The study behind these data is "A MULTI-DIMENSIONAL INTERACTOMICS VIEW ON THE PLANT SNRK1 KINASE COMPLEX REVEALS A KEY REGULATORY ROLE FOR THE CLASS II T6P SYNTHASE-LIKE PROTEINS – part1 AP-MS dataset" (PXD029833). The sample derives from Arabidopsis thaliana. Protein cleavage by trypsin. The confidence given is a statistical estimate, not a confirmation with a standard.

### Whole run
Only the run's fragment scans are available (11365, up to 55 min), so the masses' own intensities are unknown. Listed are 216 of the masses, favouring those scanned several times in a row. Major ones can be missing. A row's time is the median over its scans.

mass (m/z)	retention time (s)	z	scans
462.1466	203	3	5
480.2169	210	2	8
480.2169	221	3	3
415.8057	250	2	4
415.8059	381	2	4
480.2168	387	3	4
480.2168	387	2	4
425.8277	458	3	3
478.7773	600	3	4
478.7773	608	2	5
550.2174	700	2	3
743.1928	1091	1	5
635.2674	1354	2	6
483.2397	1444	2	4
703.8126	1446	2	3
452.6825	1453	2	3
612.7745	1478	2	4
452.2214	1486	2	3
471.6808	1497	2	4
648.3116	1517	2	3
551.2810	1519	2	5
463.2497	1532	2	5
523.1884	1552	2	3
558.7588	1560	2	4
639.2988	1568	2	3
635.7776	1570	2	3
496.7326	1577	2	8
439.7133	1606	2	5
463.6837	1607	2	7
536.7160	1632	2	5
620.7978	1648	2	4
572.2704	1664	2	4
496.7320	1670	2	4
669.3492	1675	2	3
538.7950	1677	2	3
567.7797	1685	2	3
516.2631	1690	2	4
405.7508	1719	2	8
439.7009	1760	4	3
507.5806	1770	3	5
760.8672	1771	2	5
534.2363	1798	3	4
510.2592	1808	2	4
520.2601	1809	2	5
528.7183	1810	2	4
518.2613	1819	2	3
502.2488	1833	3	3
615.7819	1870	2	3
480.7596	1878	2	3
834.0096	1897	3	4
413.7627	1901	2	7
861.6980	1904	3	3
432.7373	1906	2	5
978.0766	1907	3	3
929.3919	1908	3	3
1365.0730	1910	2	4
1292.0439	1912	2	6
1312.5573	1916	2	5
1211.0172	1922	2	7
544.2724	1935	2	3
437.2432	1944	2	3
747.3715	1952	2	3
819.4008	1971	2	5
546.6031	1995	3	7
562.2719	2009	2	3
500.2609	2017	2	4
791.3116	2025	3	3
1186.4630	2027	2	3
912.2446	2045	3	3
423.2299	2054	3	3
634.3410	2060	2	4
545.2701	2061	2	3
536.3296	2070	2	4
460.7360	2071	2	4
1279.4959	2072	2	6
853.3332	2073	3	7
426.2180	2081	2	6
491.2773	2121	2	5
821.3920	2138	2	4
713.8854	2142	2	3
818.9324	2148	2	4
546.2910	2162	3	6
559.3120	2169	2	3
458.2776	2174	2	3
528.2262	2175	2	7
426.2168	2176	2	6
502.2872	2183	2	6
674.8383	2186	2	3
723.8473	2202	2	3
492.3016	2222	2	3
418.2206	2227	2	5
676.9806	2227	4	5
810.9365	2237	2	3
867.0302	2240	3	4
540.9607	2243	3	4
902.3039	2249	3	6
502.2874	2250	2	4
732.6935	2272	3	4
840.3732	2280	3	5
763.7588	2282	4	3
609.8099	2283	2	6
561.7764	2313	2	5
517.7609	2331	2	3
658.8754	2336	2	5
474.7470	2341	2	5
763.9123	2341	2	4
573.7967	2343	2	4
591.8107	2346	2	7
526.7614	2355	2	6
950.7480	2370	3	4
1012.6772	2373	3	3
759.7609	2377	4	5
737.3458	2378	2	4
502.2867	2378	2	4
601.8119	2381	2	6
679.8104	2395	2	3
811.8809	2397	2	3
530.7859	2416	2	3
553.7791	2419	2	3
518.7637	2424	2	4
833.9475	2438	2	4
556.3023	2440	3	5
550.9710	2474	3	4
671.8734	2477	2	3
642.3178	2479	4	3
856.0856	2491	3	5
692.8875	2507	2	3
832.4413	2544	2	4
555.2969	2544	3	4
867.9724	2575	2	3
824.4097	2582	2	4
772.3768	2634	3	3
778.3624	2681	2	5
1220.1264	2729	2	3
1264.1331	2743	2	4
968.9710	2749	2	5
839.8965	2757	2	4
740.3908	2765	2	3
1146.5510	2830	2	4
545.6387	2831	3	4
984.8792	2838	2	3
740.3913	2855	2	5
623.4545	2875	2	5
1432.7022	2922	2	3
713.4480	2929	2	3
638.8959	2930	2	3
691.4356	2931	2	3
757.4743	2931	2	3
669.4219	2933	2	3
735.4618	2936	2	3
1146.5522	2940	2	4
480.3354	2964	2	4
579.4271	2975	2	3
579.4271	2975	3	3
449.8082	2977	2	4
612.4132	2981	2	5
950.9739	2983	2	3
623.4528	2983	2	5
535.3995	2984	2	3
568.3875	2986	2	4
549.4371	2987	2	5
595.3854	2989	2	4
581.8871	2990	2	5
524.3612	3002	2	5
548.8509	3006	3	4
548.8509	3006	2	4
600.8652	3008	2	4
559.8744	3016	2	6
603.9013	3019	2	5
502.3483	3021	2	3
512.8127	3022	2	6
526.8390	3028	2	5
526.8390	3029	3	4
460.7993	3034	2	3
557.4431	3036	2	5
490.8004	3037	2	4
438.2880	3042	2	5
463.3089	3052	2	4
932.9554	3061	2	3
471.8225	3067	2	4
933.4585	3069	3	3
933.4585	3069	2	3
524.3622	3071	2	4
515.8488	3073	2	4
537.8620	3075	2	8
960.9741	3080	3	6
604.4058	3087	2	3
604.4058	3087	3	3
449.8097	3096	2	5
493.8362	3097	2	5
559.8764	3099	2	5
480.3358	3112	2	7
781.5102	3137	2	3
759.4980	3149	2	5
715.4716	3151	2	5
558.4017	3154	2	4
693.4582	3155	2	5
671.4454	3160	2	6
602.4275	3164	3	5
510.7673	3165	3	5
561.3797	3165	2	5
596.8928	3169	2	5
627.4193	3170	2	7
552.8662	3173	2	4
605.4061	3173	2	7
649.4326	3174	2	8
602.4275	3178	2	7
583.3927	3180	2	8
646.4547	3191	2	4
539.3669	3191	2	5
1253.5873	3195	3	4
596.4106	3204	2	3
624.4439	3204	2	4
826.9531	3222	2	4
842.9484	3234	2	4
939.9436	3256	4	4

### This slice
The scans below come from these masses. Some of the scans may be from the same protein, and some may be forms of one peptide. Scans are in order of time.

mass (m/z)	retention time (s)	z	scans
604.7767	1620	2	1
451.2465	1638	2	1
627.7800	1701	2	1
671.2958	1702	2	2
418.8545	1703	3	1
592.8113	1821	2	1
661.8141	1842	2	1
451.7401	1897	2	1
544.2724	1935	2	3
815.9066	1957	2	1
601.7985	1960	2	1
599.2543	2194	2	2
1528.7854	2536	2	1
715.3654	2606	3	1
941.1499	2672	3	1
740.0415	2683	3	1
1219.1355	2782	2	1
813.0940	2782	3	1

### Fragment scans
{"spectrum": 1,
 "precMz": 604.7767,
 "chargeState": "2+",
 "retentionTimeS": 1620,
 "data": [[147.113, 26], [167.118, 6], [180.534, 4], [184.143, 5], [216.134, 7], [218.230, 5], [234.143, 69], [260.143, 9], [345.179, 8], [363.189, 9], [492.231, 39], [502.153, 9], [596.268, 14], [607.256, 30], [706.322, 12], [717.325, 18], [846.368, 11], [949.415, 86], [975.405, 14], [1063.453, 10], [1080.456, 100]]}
Match: KMNEVDEESK
Chance of being right: 0.99
Protein: Heat shock 70 kDa protein 6, chloroplastic (HSP70-6, Q9STW6)
Fragment annotation:
y1 +K 147.113
y2 +S 234.143
y3 +E 363.189
y4 +E 492.231
y5 +D 607.256
y6 +V 706.322
y8 +NE 949.415
y9 +M 1080.456
b2 +KM 260.143
b6 717.325
b7 +E 846.368
b8 +E 975.405
y2-H2O 216.134
y3-H2O 345.179
prec-NH3++ 596.268

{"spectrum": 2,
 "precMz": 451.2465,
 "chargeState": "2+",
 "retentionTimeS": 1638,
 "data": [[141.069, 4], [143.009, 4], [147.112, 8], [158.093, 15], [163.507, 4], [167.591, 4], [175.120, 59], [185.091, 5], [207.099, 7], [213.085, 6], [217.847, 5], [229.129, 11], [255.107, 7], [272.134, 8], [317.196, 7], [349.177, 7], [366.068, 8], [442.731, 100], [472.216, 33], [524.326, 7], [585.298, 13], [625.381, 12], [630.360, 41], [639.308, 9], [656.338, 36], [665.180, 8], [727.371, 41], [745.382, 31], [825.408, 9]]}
Match: RDAEIAAR
Chance of being right: 0.99
Protein: F28J9.12 protein (F28J9.12, Q9S9R7)
Fragment annotation:
y1 +R 175.120
y3 +AA 317.196
y6 +AEI 630.360
y7 +D 745.382
b2 +RD 272.134
b4 +AE 472.216
b5 +I 585.298
b6 +A 656.338
b7 +A 727.371
y1-NH3 158.093
y2-NH3 229.129
b2-NH3 255.107
b6-NH3 639.308
prec-NH3++ 442.731

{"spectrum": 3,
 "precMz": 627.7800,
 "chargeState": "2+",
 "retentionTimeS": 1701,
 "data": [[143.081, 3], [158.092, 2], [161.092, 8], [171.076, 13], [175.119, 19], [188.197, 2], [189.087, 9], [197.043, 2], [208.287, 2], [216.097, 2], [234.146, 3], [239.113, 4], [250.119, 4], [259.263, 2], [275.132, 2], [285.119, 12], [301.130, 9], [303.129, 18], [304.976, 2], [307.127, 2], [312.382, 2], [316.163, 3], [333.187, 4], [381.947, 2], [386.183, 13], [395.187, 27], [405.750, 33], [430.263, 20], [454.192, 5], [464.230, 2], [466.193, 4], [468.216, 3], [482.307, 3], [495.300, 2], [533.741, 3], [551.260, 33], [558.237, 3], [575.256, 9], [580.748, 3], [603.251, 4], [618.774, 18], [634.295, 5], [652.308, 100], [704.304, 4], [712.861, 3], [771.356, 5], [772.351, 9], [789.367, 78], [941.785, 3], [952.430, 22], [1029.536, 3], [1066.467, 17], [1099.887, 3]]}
Match: STNYHTSMSAR
Chance of being right: 0.99
Protein: SUPPRESSOR-OF-WHITE-APRICOT/SURP RNA-binding domain containing protein 1 (SWAP1, O49570)
Fragment annotation:
y1 +R 175.119
y3 +SA 333.187
y4 +M 464.230
y5 +S 551.260
y6 +T 652.308
y7 +H 789.367
y7++ 395.187
y8 +Y 952.430
y9 +N 1066.467
y9++ 533.741
b2 +ST 189.087
b3 +N 303.129
b4 +Y 466.193
b5 +H 603.251
b6 +T 704.304
y1-NH3 158.092
y3-NH3 316.163
y6-H2O 634.295
y7-H2O 771.356
y7-H2O++ 386.183
y10-H2O++ 575.256
b2-H2O 171.076
b3-H2O 285.119
a2 161.092
a3 275.132
prec-H2O++ 618.774
internal TN 216.097
internal HT 239.113
internal YH 301.130

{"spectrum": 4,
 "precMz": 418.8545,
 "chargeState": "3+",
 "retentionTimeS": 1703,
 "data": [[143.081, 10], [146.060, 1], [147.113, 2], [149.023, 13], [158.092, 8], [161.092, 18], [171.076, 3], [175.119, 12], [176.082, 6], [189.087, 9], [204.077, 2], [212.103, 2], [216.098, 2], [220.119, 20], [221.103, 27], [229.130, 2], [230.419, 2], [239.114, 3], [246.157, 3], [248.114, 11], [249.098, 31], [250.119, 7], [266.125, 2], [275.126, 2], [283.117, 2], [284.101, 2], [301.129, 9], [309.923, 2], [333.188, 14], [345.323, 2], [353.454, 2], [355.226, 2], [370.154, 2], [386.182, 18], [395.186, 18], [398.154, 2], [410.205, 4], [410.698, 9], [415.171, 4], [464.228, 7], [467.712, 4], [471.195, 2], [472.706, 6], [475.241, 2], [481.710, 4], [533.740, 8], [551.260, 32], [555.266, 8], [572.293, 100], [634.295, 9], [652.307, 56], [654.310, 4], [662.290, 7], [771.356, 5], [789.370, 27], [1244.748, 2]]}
Same neutral mass as scan 3, in a different charge state and at about the same time. The peaks in common include scan 3's y1, y3, y4, y5, y6, y7, y7++ and y9++.
Match: STNYHTSMSAR
Chance of being right: 0.99
Protein: SUPPRESSOR-OF-WHITE-APRICOT/SURP RNA-binding domain containing protein 1 (SWAP1, O49570)
Fragment annotation:
y1 +R 175.119
y2 +A 246.157
y3 +S 333.188
y4 +M 464.228
y5 +S 551.260
y6 +T 652.307
y7 +H 789.370
y7++ 395.186
y9++ +NY 533.740
b2 +ST 189.087
y1-NH3 158.092
y2-NH3 229.130
y6-H2O 634.295
y7-H2O 771.356
y7-H2O++ 386.182
y8-H2O++ 467.712
b2-H2O 171.076
a2 161.092
internal TN 216.098
internal HT-H2O 221.103
internal HT 239.114
internal YH 301.129
internal NYH 415.171

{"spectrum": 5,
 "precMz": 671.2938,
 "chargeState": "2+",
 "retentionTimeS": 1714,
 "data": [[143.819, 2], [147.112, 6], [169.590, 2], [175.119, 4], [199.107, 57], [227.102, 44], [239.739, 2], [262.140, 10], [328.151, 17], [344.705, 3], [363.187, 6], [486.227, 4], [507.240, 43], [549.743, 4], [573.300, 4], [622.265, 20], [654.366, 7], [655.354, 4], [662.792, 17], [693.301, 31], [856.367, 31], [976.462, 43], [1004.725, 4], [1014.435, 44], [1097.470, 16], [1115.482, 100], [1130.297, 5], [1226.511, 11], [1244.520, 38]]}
Match: PETGTYADGSTDK
Chance of being right: 0.99
Protein: SUPPRESSOR-OF-WHITE-APRICOT/SURP RNA-binding domain containing protein 1 (SWAP1, O49570)
Fragment annotation:
y1 +K 147.112
y2 +D 262.140
y3 +T 363.187
y5 +GS 507.240
y6 +D 622.265
y7 +A 693.301
y8 +Y 856.367
y10 +GT 1014.435
y11 +T 1115.482
y12 +E 1244.520
b2 +PE 227.102
b3 +T 328.151
y11-H2O 1097.470
y12-H2O 1226.511
a2 199.107

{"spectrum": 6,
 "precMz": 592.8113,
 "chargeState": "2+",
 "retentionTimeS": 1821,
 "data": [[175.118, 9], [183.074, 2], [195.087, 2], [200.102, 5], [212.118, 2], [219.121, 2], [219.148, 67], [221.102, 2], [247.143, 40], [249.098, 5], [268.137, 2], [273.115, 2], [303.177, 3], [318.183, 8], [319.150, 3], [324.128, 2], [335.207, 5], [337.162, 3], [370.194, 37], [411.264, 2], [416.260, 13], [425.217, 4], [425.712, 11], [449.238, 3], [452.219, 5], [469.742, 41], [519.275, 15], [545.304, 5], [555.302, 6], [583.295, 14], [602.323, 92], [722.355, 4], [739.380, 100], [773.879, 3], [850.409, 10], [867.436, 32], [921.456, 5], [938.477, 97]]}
Match: FVAQHGELQR
Chance of being right: 0.99
Protein: Protein FLX-like 2 (FLXL2, Q84TD8)
Fragment annotation:
y1 +R 175.118
y2 +Q 303.177
y3 +L 416.260
y4 +E 545.304
y5 +G 602.323
y6 +H 739.380
y6++ 370.194
y7 +Q 867.436
y8 +A 938.477
y8++ 469.742
y9++ +V 519.275
b2 +FV 247.143
b3 +A 318.183
b5 +QH 583.295
y6-NH3 722.355
y7-NH3 850.409
y7-H2O++ 425.217
y7-NH3++ 425.712
y8-NH3 921.456
a2 219.148
a5 555.302
internal HG 195.087
internal AQ 200.102
internal HGE 324.128
internal AQH 337.162

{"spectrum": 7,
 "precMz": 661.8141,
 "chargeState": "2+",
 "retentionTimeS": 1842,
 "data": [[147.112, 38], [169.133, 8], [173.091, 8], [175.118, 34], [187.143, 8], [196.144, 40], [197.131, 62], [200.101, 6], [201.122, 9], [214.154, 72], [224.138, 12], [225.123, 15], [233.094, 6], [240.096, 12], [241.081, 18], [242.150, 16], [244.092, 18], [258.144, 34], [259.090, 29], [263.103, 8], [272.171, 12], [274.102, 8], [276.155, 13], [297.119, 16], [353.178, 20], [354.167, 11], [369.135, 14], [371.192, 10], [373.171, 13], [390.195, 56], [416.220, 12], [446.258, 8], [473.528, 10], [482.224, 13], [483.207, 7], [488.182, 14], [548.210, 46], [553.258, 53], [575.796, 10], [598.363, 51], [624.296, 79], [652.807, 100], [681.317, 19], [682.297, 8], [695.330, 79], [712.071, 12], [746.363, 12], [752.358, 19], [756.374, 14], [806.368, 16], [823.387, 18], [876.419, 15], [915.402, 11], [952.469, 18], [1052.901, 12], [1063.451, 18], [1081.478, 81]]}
Match: QIEEQAAYNEK
Chance of being right: 0.99
Protein: F28J9.12 protein (F28J9.12, Q9S9R7)
Fragment annotation:
y1 +K 147.112
y2 +E 276.155
y3 +N 390.195
y4 +Y 553.258
y5 +A 624.296
y6 +A 695.330
y7 +Q 823.387
y9 +EE 1081.478
b2 +QI 242.150
b3 +E 371.192
y2-H2O 258.144
y3-NH3 373.171
y7-NH3 806.368
y9-H2O 1063.451
b2-H2O 224.138
b2-NH3 225.123
b3-H2O 353.178
b3-NH3 354.167
b4-H2O 482.224
b4-NH3 483.207
b6-H2O 681.317
b6-NH3 682.297
b7-H2O 752.358
a2 214.154
prec-H2O++ 652.807
internal QA 200.101
internal EE-H2O 241.081
internal NE 244.092
internal EE 259.090

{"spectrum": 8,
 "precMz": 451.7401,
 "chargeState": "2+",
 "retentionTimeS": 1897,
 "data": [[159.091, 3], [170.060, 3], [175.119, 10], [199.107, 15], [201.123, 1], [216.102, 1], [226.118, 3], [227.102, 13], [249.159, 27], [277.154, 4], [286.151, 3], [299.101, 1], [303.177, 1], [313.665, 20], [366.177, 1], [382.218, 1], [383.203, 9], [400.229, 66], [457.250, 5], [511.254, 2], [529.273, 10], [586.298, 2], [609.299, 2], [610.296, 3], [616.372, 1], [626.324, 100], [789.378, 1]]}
Match: LYPEPQR
Chance of being right: 0.99
Protein: Protein PAT1 homolog (PAT1, Q0WPK4)
Fragment annotation:
y1 +R 175.119
y2 +Q 303.177
y3 +P 400.229
y4 +E 529.273
y5 +P 626.324
y5++ 313.665
b2 +LY 277.154
y2-NH3 286.151
y3-H2O 382.218
y3-NH3 383.203
y5-NH3 609.299
a2 249.159
internal PE-CO 199.107
internal PQ 226.118
internal PE 227.102

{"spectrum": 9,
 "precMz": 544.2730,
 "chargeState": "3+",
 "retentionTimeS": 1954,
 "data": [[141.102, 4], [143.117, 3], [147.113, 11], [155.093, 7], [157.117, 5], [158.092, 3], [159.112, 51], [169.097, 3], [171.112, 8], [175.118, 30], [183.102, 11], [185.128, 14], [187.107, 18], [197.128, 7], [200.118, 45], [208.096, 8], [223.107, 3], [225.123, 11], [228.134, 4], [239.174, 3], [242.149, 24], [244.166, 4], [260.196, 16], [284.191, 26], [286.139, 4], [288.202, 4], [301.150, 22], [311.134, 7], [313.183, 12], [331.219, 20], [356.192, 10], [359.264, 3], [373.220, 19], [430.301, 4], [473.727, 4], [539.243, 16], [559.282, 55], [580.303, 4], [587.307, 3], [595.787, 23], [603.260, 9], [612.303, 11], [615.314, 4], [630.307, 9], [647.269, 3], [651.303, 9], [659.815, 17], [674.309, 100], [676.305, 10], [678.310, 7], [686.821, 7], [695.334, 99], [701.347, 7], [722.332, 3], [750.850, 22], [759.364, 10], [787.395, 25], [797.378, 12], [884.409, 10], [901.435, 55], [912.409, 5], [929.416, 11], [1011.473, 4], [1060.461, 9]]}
Match: LQAQLMNNANSDRR
Chance of being right: 0.99
Protein: Protein FLX-like 2 (FLXL2, Q84TD8)
Fragment annotation:
y1 +R 175.118
y2 +R 331.219
y8++ 473.727
y9++ +M 539.243
y10++ +L 595.787
y11++ +Q 659.815
y12++ +A 695.334
y13++ +Q 759.364
b2 +LQ 242.149
b3 +A 313.183
y1-NH3 158.092
y8-NH3 929.416
y9-NH3 1060.461
y11-NH3++ 651.303
y12-NH3++ 686.821
y13-NH3++ 750.850
b2-NH3 225.123

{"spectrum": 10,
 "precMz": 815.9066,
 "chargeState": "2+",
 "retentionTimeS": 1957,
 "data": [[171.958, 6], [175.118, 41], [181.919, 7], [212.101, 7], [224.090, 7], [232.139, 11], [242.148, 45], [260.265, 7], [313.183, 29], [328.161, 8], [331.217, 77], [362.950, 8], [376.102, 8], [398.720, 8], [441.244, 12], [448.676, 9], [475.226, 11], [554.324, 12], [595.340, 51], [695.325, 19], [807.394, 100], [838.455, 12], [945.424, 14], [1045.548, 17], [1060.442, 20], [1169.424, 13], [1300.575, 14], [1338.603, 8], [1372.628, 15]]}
The same neutral mass as scan 9, in a different charge state and at about the same time. Recurring here: that scan's b2, b3, y1, y2 and y12++.
Match: LQAQLMNNANSDRR
Chance of being right: 0.90
Protein: Protein FLX-like 2 (FLXL2, Q84TD8)
Fragment annotation:
y1 +R 175.118
y2 +R 331.217
y12++ 695.325
b2 +LQ 242.148
b3 +A 313.183
b4 +Q 441.244
b5 +L 554.324
b12 1300.575
y9-NH3 1060.442
y12-NH3 1372.628
prec-NH3++ 807.394
internal QAQ 328.161

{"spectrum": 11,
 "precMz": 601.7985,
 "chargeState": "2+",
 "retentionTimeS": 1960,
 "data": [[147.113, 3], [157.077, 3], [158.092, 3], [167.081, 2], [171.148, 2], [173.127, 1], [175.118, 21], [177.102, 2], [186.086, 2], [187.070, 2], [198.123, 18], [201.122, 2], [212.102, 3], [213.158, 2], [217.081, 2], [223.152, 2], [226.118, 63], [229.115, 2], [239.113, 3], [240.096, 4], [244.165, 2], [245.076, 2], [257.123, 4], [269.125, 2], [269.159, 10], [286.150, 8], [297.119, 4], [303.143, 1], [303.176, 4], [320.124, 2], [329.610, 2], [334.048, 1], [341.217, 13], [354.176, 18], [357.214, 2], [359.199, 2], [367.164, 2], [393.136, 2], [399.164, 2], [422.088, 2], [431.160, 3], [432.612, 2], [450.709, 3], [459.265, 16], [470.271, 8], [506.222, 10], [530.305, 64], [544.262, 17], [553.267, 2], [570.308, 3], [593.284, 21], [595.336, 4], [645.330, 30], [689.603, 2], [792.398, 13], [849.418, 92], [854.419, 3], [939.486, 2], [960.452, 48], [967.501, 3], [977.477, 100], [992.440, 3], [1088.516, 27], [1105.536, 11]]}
Match: PQQGFDAGVQR
Chance of being right: 0.99
Protein: Protein PAT1 homolog (PAT1, Q0WPK4)
Fragment annotation:
y1 +R 175.118
y2 +Q 303.176
y4 +GV 459.265
y5 +A 530.305
y6 +D 645.330
y7 +F 792.398
y8 +G 849.418
y9 +Q 977.477
y10 +Q 1105.536
y10++ 553.267
b2 +PQ 226.118
b3 +Q 354.176
y1-NH3 158.092
y2-NH3 286.150
y9-NH3 960.452
y10-NH3 1088.516
y10-H2O++ 544.262
a2 198.123
prec-NH3++ 593.284
internal QG 186.086
internal DA 187.070
internal QQ 257.123
internal GFD 320.124

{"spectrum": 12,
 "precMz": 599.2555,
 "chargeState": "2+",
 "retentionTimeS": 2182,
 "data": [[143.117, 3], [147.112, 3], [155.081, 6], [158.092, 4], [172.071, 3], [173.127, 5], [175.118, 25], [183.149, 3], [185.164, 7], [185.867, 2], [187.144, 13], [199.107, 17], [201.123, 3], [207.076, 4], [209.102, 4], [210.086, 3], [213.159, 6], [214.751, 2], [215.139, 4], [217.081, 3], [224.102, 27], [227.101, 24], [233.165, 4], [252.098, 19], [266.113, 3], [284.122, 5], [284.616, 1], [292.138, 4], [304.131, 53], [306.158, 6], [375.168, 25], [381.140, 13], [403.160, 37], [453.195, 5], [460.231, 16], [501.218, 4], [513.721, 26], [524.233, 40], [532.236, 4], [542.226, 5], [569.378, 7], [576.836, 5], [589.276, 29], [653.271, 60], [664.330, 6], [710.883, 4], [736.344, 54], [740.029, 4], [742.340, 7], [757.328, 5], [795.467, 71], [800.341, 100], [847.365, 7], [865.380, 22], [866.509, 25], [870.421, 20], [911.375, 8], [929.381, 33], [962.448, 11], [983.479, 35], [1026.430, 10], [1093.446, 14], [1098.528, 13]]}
Match: NGPEFEAM[Oxidation]MR
Chance of being right: 0.95
Competing matches: NGPEFEAMM[Oxidation]R - 0.05
The fragments leave the site open.
Protein: SUPPRESSOR-OF-WHITE-APRICOT/SURP RNA-binding domain containing protein 1 (SWAP1, O49570)
Fragment annotation (best match):
y1 +R 175.118
y2 +M 306.158
y3 +M[Oxidation] 453.195
y4 +A 524.233
y5 +E 653.271
y6 +F 800.341
y7 +E 929.381
y8 +P 1026.430
y8++ 513.721
y9++ +G 542.226
b2 +NG 172.071
y1-NH3 158.092
y4-CH4SO 460.231
y5-CH4SO 589.276
y6-CH4SO 736.344
y7-CH4SO 865.380
y7-H2O 911.375
b3-NH3 252.098
b4-NH3 381.140
internal GPE-H2O 266.113
internal GPE 284.122

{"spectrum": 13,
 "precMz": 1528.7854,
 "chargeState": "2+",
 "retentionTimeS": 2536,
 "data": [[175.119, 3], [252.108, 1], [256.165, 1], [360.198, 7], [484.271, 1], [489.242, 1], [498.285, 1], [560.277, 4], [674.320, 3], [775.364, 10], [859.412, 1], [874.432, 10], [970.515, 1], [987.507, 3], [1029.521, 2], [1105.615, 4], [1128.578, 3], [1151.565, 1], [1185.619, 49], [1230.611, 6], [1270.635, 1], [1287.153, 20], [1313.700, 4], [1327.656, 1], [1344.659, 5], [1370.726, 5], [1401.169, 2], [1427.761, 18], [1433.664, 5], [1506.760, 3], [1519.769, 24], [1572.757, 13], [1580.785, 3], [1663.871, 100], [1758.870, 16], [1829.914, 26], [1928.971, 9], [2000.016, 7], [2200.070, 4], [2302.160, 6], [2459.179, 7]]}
Match: VVGIDLGTTNSAVAAMEGGKPTIVTNAEGQR
Chance of being right: 0.99
Protein: Heat shock 70 kDa protein 6, chloroplastic (HSP70-6, Q9STW6) (or a close relative)
Fragment annotation:
y1 +R 175.119
y3 +GQ 360.198
y4 +E 489.242
y5 +A 560.277
y6 +N 674.320
y7 +T 775.364
y8 +V 874.432
y9 +I 987.507
y11 +PT 1185.619
y12 +K 1313.700
y13 +G 1370.726
y14 +G 1427.761
y17 +AME 1758.870
y18 +A 1829.914
y19 +V 1928.971
y20 +A 2000.016
y23 +TNS 2302.160
y23++ 1151.565
y25++ +GT 1230.611
y26++ +L 1287.153
y27++ +D 1344.659
b3 +VVG 256.165
b5 +ID 484.271
b10 970.515
b12 +SA 1128.578
prec-H2O++ 1519.769

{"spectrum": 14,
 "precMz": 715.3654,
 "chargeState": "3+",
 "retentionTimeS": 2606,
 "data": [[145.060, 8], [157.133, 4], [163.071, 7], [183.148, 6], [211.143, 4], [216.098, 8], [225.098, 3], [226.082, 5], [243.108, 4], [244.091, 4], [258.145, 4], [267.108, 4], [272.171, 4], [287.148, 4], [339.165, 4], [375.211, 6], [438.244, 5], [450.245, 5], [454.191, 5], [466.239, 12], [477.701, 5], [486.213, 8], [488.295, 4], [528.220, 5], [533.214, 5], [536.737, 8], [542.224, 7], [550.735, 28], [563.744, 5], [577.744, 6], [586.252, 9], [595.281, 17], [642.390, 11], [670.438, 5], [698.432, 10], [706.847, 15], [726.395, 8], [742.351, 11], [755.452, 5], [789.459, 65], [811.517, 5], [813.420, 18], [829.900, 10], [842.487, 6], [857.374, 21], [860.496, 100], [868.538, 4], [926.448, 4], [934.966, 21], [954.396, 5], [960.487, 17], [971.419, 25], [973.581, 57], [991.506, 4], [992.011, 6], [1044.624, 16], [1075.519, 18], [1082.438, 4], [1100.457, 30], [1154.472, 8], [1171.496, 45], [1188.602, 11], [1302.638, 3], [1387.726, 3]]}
Match: TNLHEFDNEALAFRPILGS
Chance of being right: 0.99
Protein: SUPPRESSOR-OF-WHITE-APRICOT/SURP RNA-binding domain containing protein 1 (SWAP1, O49570)
Fragment annotation:
y2 +GS 163.071
y6 642.390
y7 +F 789.459
y8 +A 860.496
y9 +L 973.581
y10 +A 1044.624
b2 +TN 216.098
b4 +LH 466.239
b5 +E 595.281
b6 +F 742.351
b7 +D 857.374
b8 +N 971.419
b8++ 486.213
b9 +E 1100.457
b9++ 550.735
b10 +A 1171.496
b10++ 586.252
b14++ 829.900
b16++ +PI 934.966
b17++ +L 991.506
y2-H2O 145.060
y3-H2O 258.145
y8-H2O 842.487
b8-NH3 954.396
b8-NH3++ 477.701
b9-NH3++ 542.224
b10-NH3 1154.472
b10-NH3++ 577.744
b16-NH3++ 926.448
a4 438.244
internal PI-CO 183.148
internal PI 211.143
internal NE-H2O 226.082
internal NE 244.091
internal HE 267.108
internal AFR 375.211
internal LAFR 488.295
b17++ 13C 992.011

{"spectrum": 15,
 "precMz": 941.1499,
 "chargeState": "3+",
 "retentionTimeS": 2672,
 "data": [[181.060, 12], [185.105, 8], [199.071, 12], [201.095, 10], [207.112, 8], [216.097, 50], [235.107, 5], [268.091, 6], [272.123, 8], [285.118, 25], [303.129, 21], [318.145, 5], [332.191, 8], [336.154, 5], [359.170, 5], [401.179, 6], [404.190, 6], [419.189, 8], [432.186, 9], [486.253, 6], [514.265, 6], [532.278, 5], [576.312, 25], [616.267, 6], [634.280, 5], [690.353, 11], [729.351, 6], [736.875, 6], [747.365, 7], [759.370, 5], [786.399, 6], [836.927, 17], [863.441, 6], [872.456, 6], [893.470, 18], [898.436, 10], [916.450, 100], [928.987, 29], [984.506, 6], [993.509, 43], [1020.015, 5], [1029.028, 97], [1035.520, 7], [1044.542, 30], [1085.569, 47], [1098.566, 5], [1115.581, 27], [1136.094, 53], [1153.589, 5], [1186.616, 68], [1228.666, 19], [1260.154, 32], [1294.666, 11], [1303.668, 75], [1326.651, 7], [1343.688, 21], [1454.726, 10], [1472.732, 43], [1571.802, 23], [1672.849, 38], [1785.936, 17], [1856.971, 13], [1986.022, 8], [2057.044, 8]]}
Match: SQSFTTLAEALTVEDLAKPENPFNAK
Chance of being right: 0.99
Protein: Protein OXIDATIVE STRESS 3 LIKE 3 (O3L3, Q29PZ2)
Fragment annotation:
y3 +NAK 332.191
y5 +PF 576.312
y6 +N 690.353
y8 +PE 916.450
y9 +K 1044.542
y10 +A 1115.581
y11 +L 1228.666
y12 +D 1343.688
y13 +E 1472.732
y13++ 736.875
y14 +V 1571.802
y14++ 786.399
y15 +T 1672.849
y15++ 836.927
y16 +L 1785.936
y16++ 893.470
y17 +A 1856.971
y17++ 928.987
y18 +E 1986.022
y18++ 993.509
y19 +A 2057.044
y19++ 1029.028
y20++ +L 1085.569
y21++ +T 1136.094
y22++ +T 1186.616
y23++ +F 1260.154
y24++ +S 1303.668
b2 +SQ 216.097
b3 +S 303.129
y8-H2O 898.436
y9-NH3++ 514.265
y13-H2O 1454.726
y18-H2O++ 984.506
y19-H2O++ 1020.015
y24-H2O++ 1294.666
b2-NH3 199.071
b3-H2O 285.118
b4-H2O 432.186
b6-H2O 634.280
b7-H2O 747.365
internal SF-CO 207.112
internal SF 235.107
internal AEA 272.123
internal SFT-H2O 318.145
internal SFT 336.154
internal NPF 359.170

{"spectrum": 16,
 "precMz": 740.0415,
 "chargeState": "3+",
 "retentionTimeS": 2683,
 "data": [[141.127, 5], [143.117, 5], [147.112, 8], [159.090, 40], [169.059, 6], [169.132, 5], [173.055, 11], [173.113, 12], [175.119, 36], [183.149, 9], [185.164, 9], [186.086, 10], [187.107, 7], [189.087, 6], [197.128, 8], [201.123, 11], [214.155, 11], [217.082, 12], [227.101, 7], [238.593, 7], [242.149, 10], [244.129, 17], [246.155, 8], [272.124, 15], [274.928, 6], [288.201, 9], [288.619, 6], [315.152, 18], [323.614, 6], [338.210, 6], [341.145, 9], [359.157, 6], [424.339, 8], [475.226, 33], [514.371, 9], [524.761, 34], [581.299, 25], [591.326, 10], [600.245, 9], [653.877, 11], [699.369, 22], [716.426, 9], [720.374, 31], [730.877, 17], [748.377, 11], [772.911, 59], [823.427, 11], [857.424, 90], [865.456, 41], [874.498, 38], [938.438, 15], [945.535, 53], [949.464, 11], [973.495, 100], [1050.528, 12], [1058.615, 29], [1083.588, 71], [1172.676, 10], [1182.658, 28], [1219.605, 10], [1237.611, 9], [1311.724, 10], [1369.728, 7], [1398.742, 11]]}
Match: DGVSEGQFSQVLLHEMTAIR via the M+1 peak
Chance of being right: 0.99
Protein: Protein argonaute 5 (AGO5, Q9SJK3)
Fragment annotation:
y1 +R 175.119
y2 +I 288.201
y5 +MTA 591.326
y6 +E 720.374
y7 +H 857.424
y9 +LL 1083.588
y10 +V 1182.658
y12++ +SQ 699.369
y13++ +F 772.911
y15++ +GQ 865.456
y17++ +SE 973.495
b2 +DG 173.055
b3 +V 272.124
b4 +S 359.157
b4-H2O 341.145
a3 244.129
internal GQ 186.086
internal VS 187.107
internal SE-CO 189.087
internal SE 217.082

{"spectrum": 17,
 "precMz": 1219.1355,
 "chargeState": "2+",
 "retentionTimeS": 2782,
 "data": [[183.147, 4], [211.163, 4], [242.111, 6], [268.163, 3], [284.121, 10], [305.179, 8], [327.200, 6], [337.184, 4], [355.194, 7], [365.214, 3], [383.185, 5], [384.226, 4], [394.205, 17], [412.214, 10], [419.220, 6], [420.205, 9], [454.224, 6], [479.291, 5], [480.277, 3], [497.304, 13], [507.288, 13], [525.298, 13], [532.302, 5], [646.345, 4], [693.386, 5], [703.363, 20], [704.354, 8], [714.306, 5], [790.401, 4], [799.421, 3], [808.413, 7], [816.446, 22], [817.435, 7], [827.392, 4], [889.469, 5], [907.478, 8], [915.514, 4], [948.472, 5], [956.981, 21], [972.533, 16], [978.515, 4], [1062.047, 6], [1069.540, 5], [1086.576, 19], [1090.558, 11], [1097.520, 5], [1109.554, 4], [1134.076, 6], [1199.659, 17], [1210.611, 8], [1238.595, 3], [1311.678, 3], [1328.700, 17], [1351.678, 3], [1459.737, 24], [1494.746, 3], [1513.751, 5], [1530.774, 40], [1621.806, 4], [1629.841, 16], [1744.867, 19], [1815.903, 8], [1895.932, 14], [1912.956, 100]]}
Match: GLSGPLPADVAMELNGVLGNLNGTK
Chance of being right: 0.99
Protein: SUPPRESSOR-OF-WHITE-APRICOT/SURP RNA-binding domain containing protein 1 (SWAP1, O49570)
Fragment annotation:
y3 +GTK 305.179
y4 +N 419.220
y5 +L 532.302
y6 +N 646.345
y7 +G 703.363
y8 +L 816.446
y9 +V 915.514
y10 +G 972.533
y11 +N 1086.576
y12 +L 1199.659
y13 +E 1328.700
y14 +M 1459.737
y15 +A 1530.774
y16 +V 1629.841
y17 +D 1744.867
y18 +A 1815.903
y19 +P 1912.956
y19++ 956.981
y21++ +PL 1062.047
y22++ +G 1090.558
y23++ +S 1134.076
b5 412.214
b6 +L 525.298
b8 +PA 693.386
b9 +D 808.413
b10 +V 907.478
b11 +A 978.515
b12 +M 1109.554
b13 +E 1238.595
b14 +L 1351.678
b17 +NGV 1621.806
y8-NH3 799.421
y11-NH3 1069.540
y13-NH3 1311.678
y15-NH3 1513.751
y19-NH3 1895.932
y19-NH3++ 948.472
b5-H2O 394.205
b6-H2O 507.288
b9-H2O 790.401
b10-H2O 889.469
a6 497.304
prec-NH3++ 1210.611
internal SGP 242.111
internal GPL 268.163
internal PAD 284.121
internal GVLG 327.200
internal LSGP 355.194
internal GPLP 365.214
internal PADV 383.185
internal PADVA 454.224

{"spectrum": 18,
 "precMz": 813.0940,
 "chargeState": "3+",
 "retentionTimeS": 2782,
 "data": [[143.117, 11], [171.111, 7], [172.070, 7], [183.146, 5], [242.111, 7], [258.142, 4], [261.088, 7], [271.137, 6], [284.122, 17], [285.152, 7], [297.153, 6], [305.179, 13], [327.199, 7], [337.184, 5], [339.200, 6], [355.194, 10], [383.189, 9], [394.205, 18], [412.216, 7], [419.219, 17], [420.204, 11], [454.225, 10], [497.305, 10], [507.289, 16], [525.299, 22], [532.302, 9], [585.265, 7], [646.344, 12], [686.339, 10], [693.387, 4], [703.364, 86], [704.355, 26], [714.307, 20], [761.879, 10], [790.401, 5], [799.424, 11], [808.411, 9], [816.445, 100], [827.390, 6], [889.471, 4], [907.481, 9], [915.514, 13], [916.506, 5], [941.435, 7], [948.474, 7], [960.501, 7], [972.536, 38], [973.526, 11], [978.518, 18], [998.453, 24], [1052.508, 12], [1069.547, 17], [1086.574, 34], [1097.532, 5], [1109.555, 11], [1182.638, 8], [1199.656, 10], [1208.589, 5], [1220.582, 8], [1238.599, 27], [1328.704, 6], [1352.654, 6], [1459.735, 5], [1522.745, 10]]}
Same neutral mass as scan 17, in a different charge state and at about the same time. Shared peaks include scan 17's y7, y8, y9, y10, y11, y12, y13 and y14.
Match: GLSGPLPADVAMELNGVLGNLNGTK
Chance of being right: 0.99
Protein: SUPPRESSOR-OF-WHITE-APRICOT/SURP RNA-binding domain containing protein 1 (SWAP1, O49570)
Fragment annotation:
y3 +GTK 305.179
y4 +N 419.219
y5 +L 532.302
y6 +N 646.344
y7 +G 703.364
y8 +L 816.445
y9 +V 915.514
y10 +G 972.536
y11 +N 1086.574
y12 +L 1199.656
y13 +E 1328.704
y14 +M 1459.735
b2 +GL 171.111
b3 +S 258.142
b5 +GP 412.216
b6 +L 525.299
b8 +PA 693.387
b9 +D 808.411
b10 +V 907.481
b11 +A 978.518
b12 +M 1109.555
b13 +E 1238.599
b16 +LNG 1522.745
y7-NH3 686.339
y8-NH3 799.424
y11-NH3 1069.547
y12-NH3 1182.638
y19-NH3++ 948.474
b4-H2O 297.153
b5-H2O 394.205
b6-H2O 507.289
b9-H2O 790.401
b10-H2O 889.471
b11-H2O 960.501
b13-H2O 1220.582
a2 143.117
a6 497.305
internal NG 172.070
internal SGP 242.111
internal ME 261.088
internal NGV 271.137
internal PAD 284.122
internal LNG 285.152
internal GVLG 327.199
internal LSGP 355.194
internal PADV 383.189
internal PADVA 454.225
internal PADVAM 585.265

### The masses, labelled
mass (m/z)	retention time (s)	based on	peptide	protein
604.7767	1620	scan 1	KMNEVDEESK	HSP70-6
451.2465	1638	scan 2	RDAEIAAR	F28J9.12
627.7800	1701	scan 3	STNYHTSMSAR	SWAP1
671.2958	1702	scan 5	PETGTYADGSTDK	SWAP1
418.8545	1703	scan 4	STNYHTSMSAR	SWAP1
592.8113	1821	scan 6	FVAQHGELQR	FLXL2
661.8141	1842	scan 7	QIEEQAAYNEK	F28J9.12
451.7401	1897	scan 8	LYPEPQR	PAT1
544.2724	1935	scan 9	LQAQLMNNANSDRR	FLXL2
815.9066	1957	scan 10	LQAQLMNNANSDRR	FLXL2
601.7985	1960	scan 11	PQQGFDAGVQR	PAT1
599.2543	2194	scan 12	NGPEFEAM[Oxidation]MR (site uncertain)	SWAP1
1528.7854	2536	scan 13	VVGIDLGTTNSAVAAMEGGKPTIVTNAEGQR	HSP70-6 (or a close relative)
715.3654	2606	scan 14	TNLHEFDNEALAFRPILGS	SWAP1
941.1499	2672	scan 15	SQSFTTLAEALTVEDLAKPENPFNAK	O3L3
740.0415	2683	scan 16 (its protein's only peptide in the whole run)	DGVSEGQFSQVLLHEMTAIR via the M+1 peak	AGO5 (rests on one peptide)
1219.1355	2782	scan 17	GLSGPLPADVAMELNGVLGNLNGTK	SWAP1
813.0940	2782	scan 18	GLSGPLPADVAMELNGVLGNLNGTK	SWAP1

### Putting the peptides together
- Scans 1 and 13: 2 peptides of Heat shock 70 kDa protein 6, chloroplastic (HSP70-6, Q9STW6). These scans cover residues 80-110 and 152-161 of its 718 residues. 1 of the peptides could also come from a close relative.
- Scans 2 and 7: 2 peptides of F28J9.12 protein (F28J9.12, Q9S9R7). These scans cover residues 423-441 of its 497 residues.
- Scans 3, 4, 5, 12, 14, 17 and 18: 5 peptides of SUPPRESSOR-OF-WHITE-APRICOT/SURP RNA-binding domain containing protein 1 (SWAP1, O49570). These scans cover residues 140-149, 262-286, 342-360, 591-603 and 636-646 of its 650 residues.
- Scans 6, 9 and 10: 2 peptides of Protein FLX-like 2 (FLXL2, Q84TD8). These scans cover residues 62-71 and 229-242 of its 359 residues.
- Scans 8 and 11: 2 peptides of Protein PAT1 homolog (PAT1, Q0WPK4). These scans cover residues 169-175 and 373-383 of its 793 residues.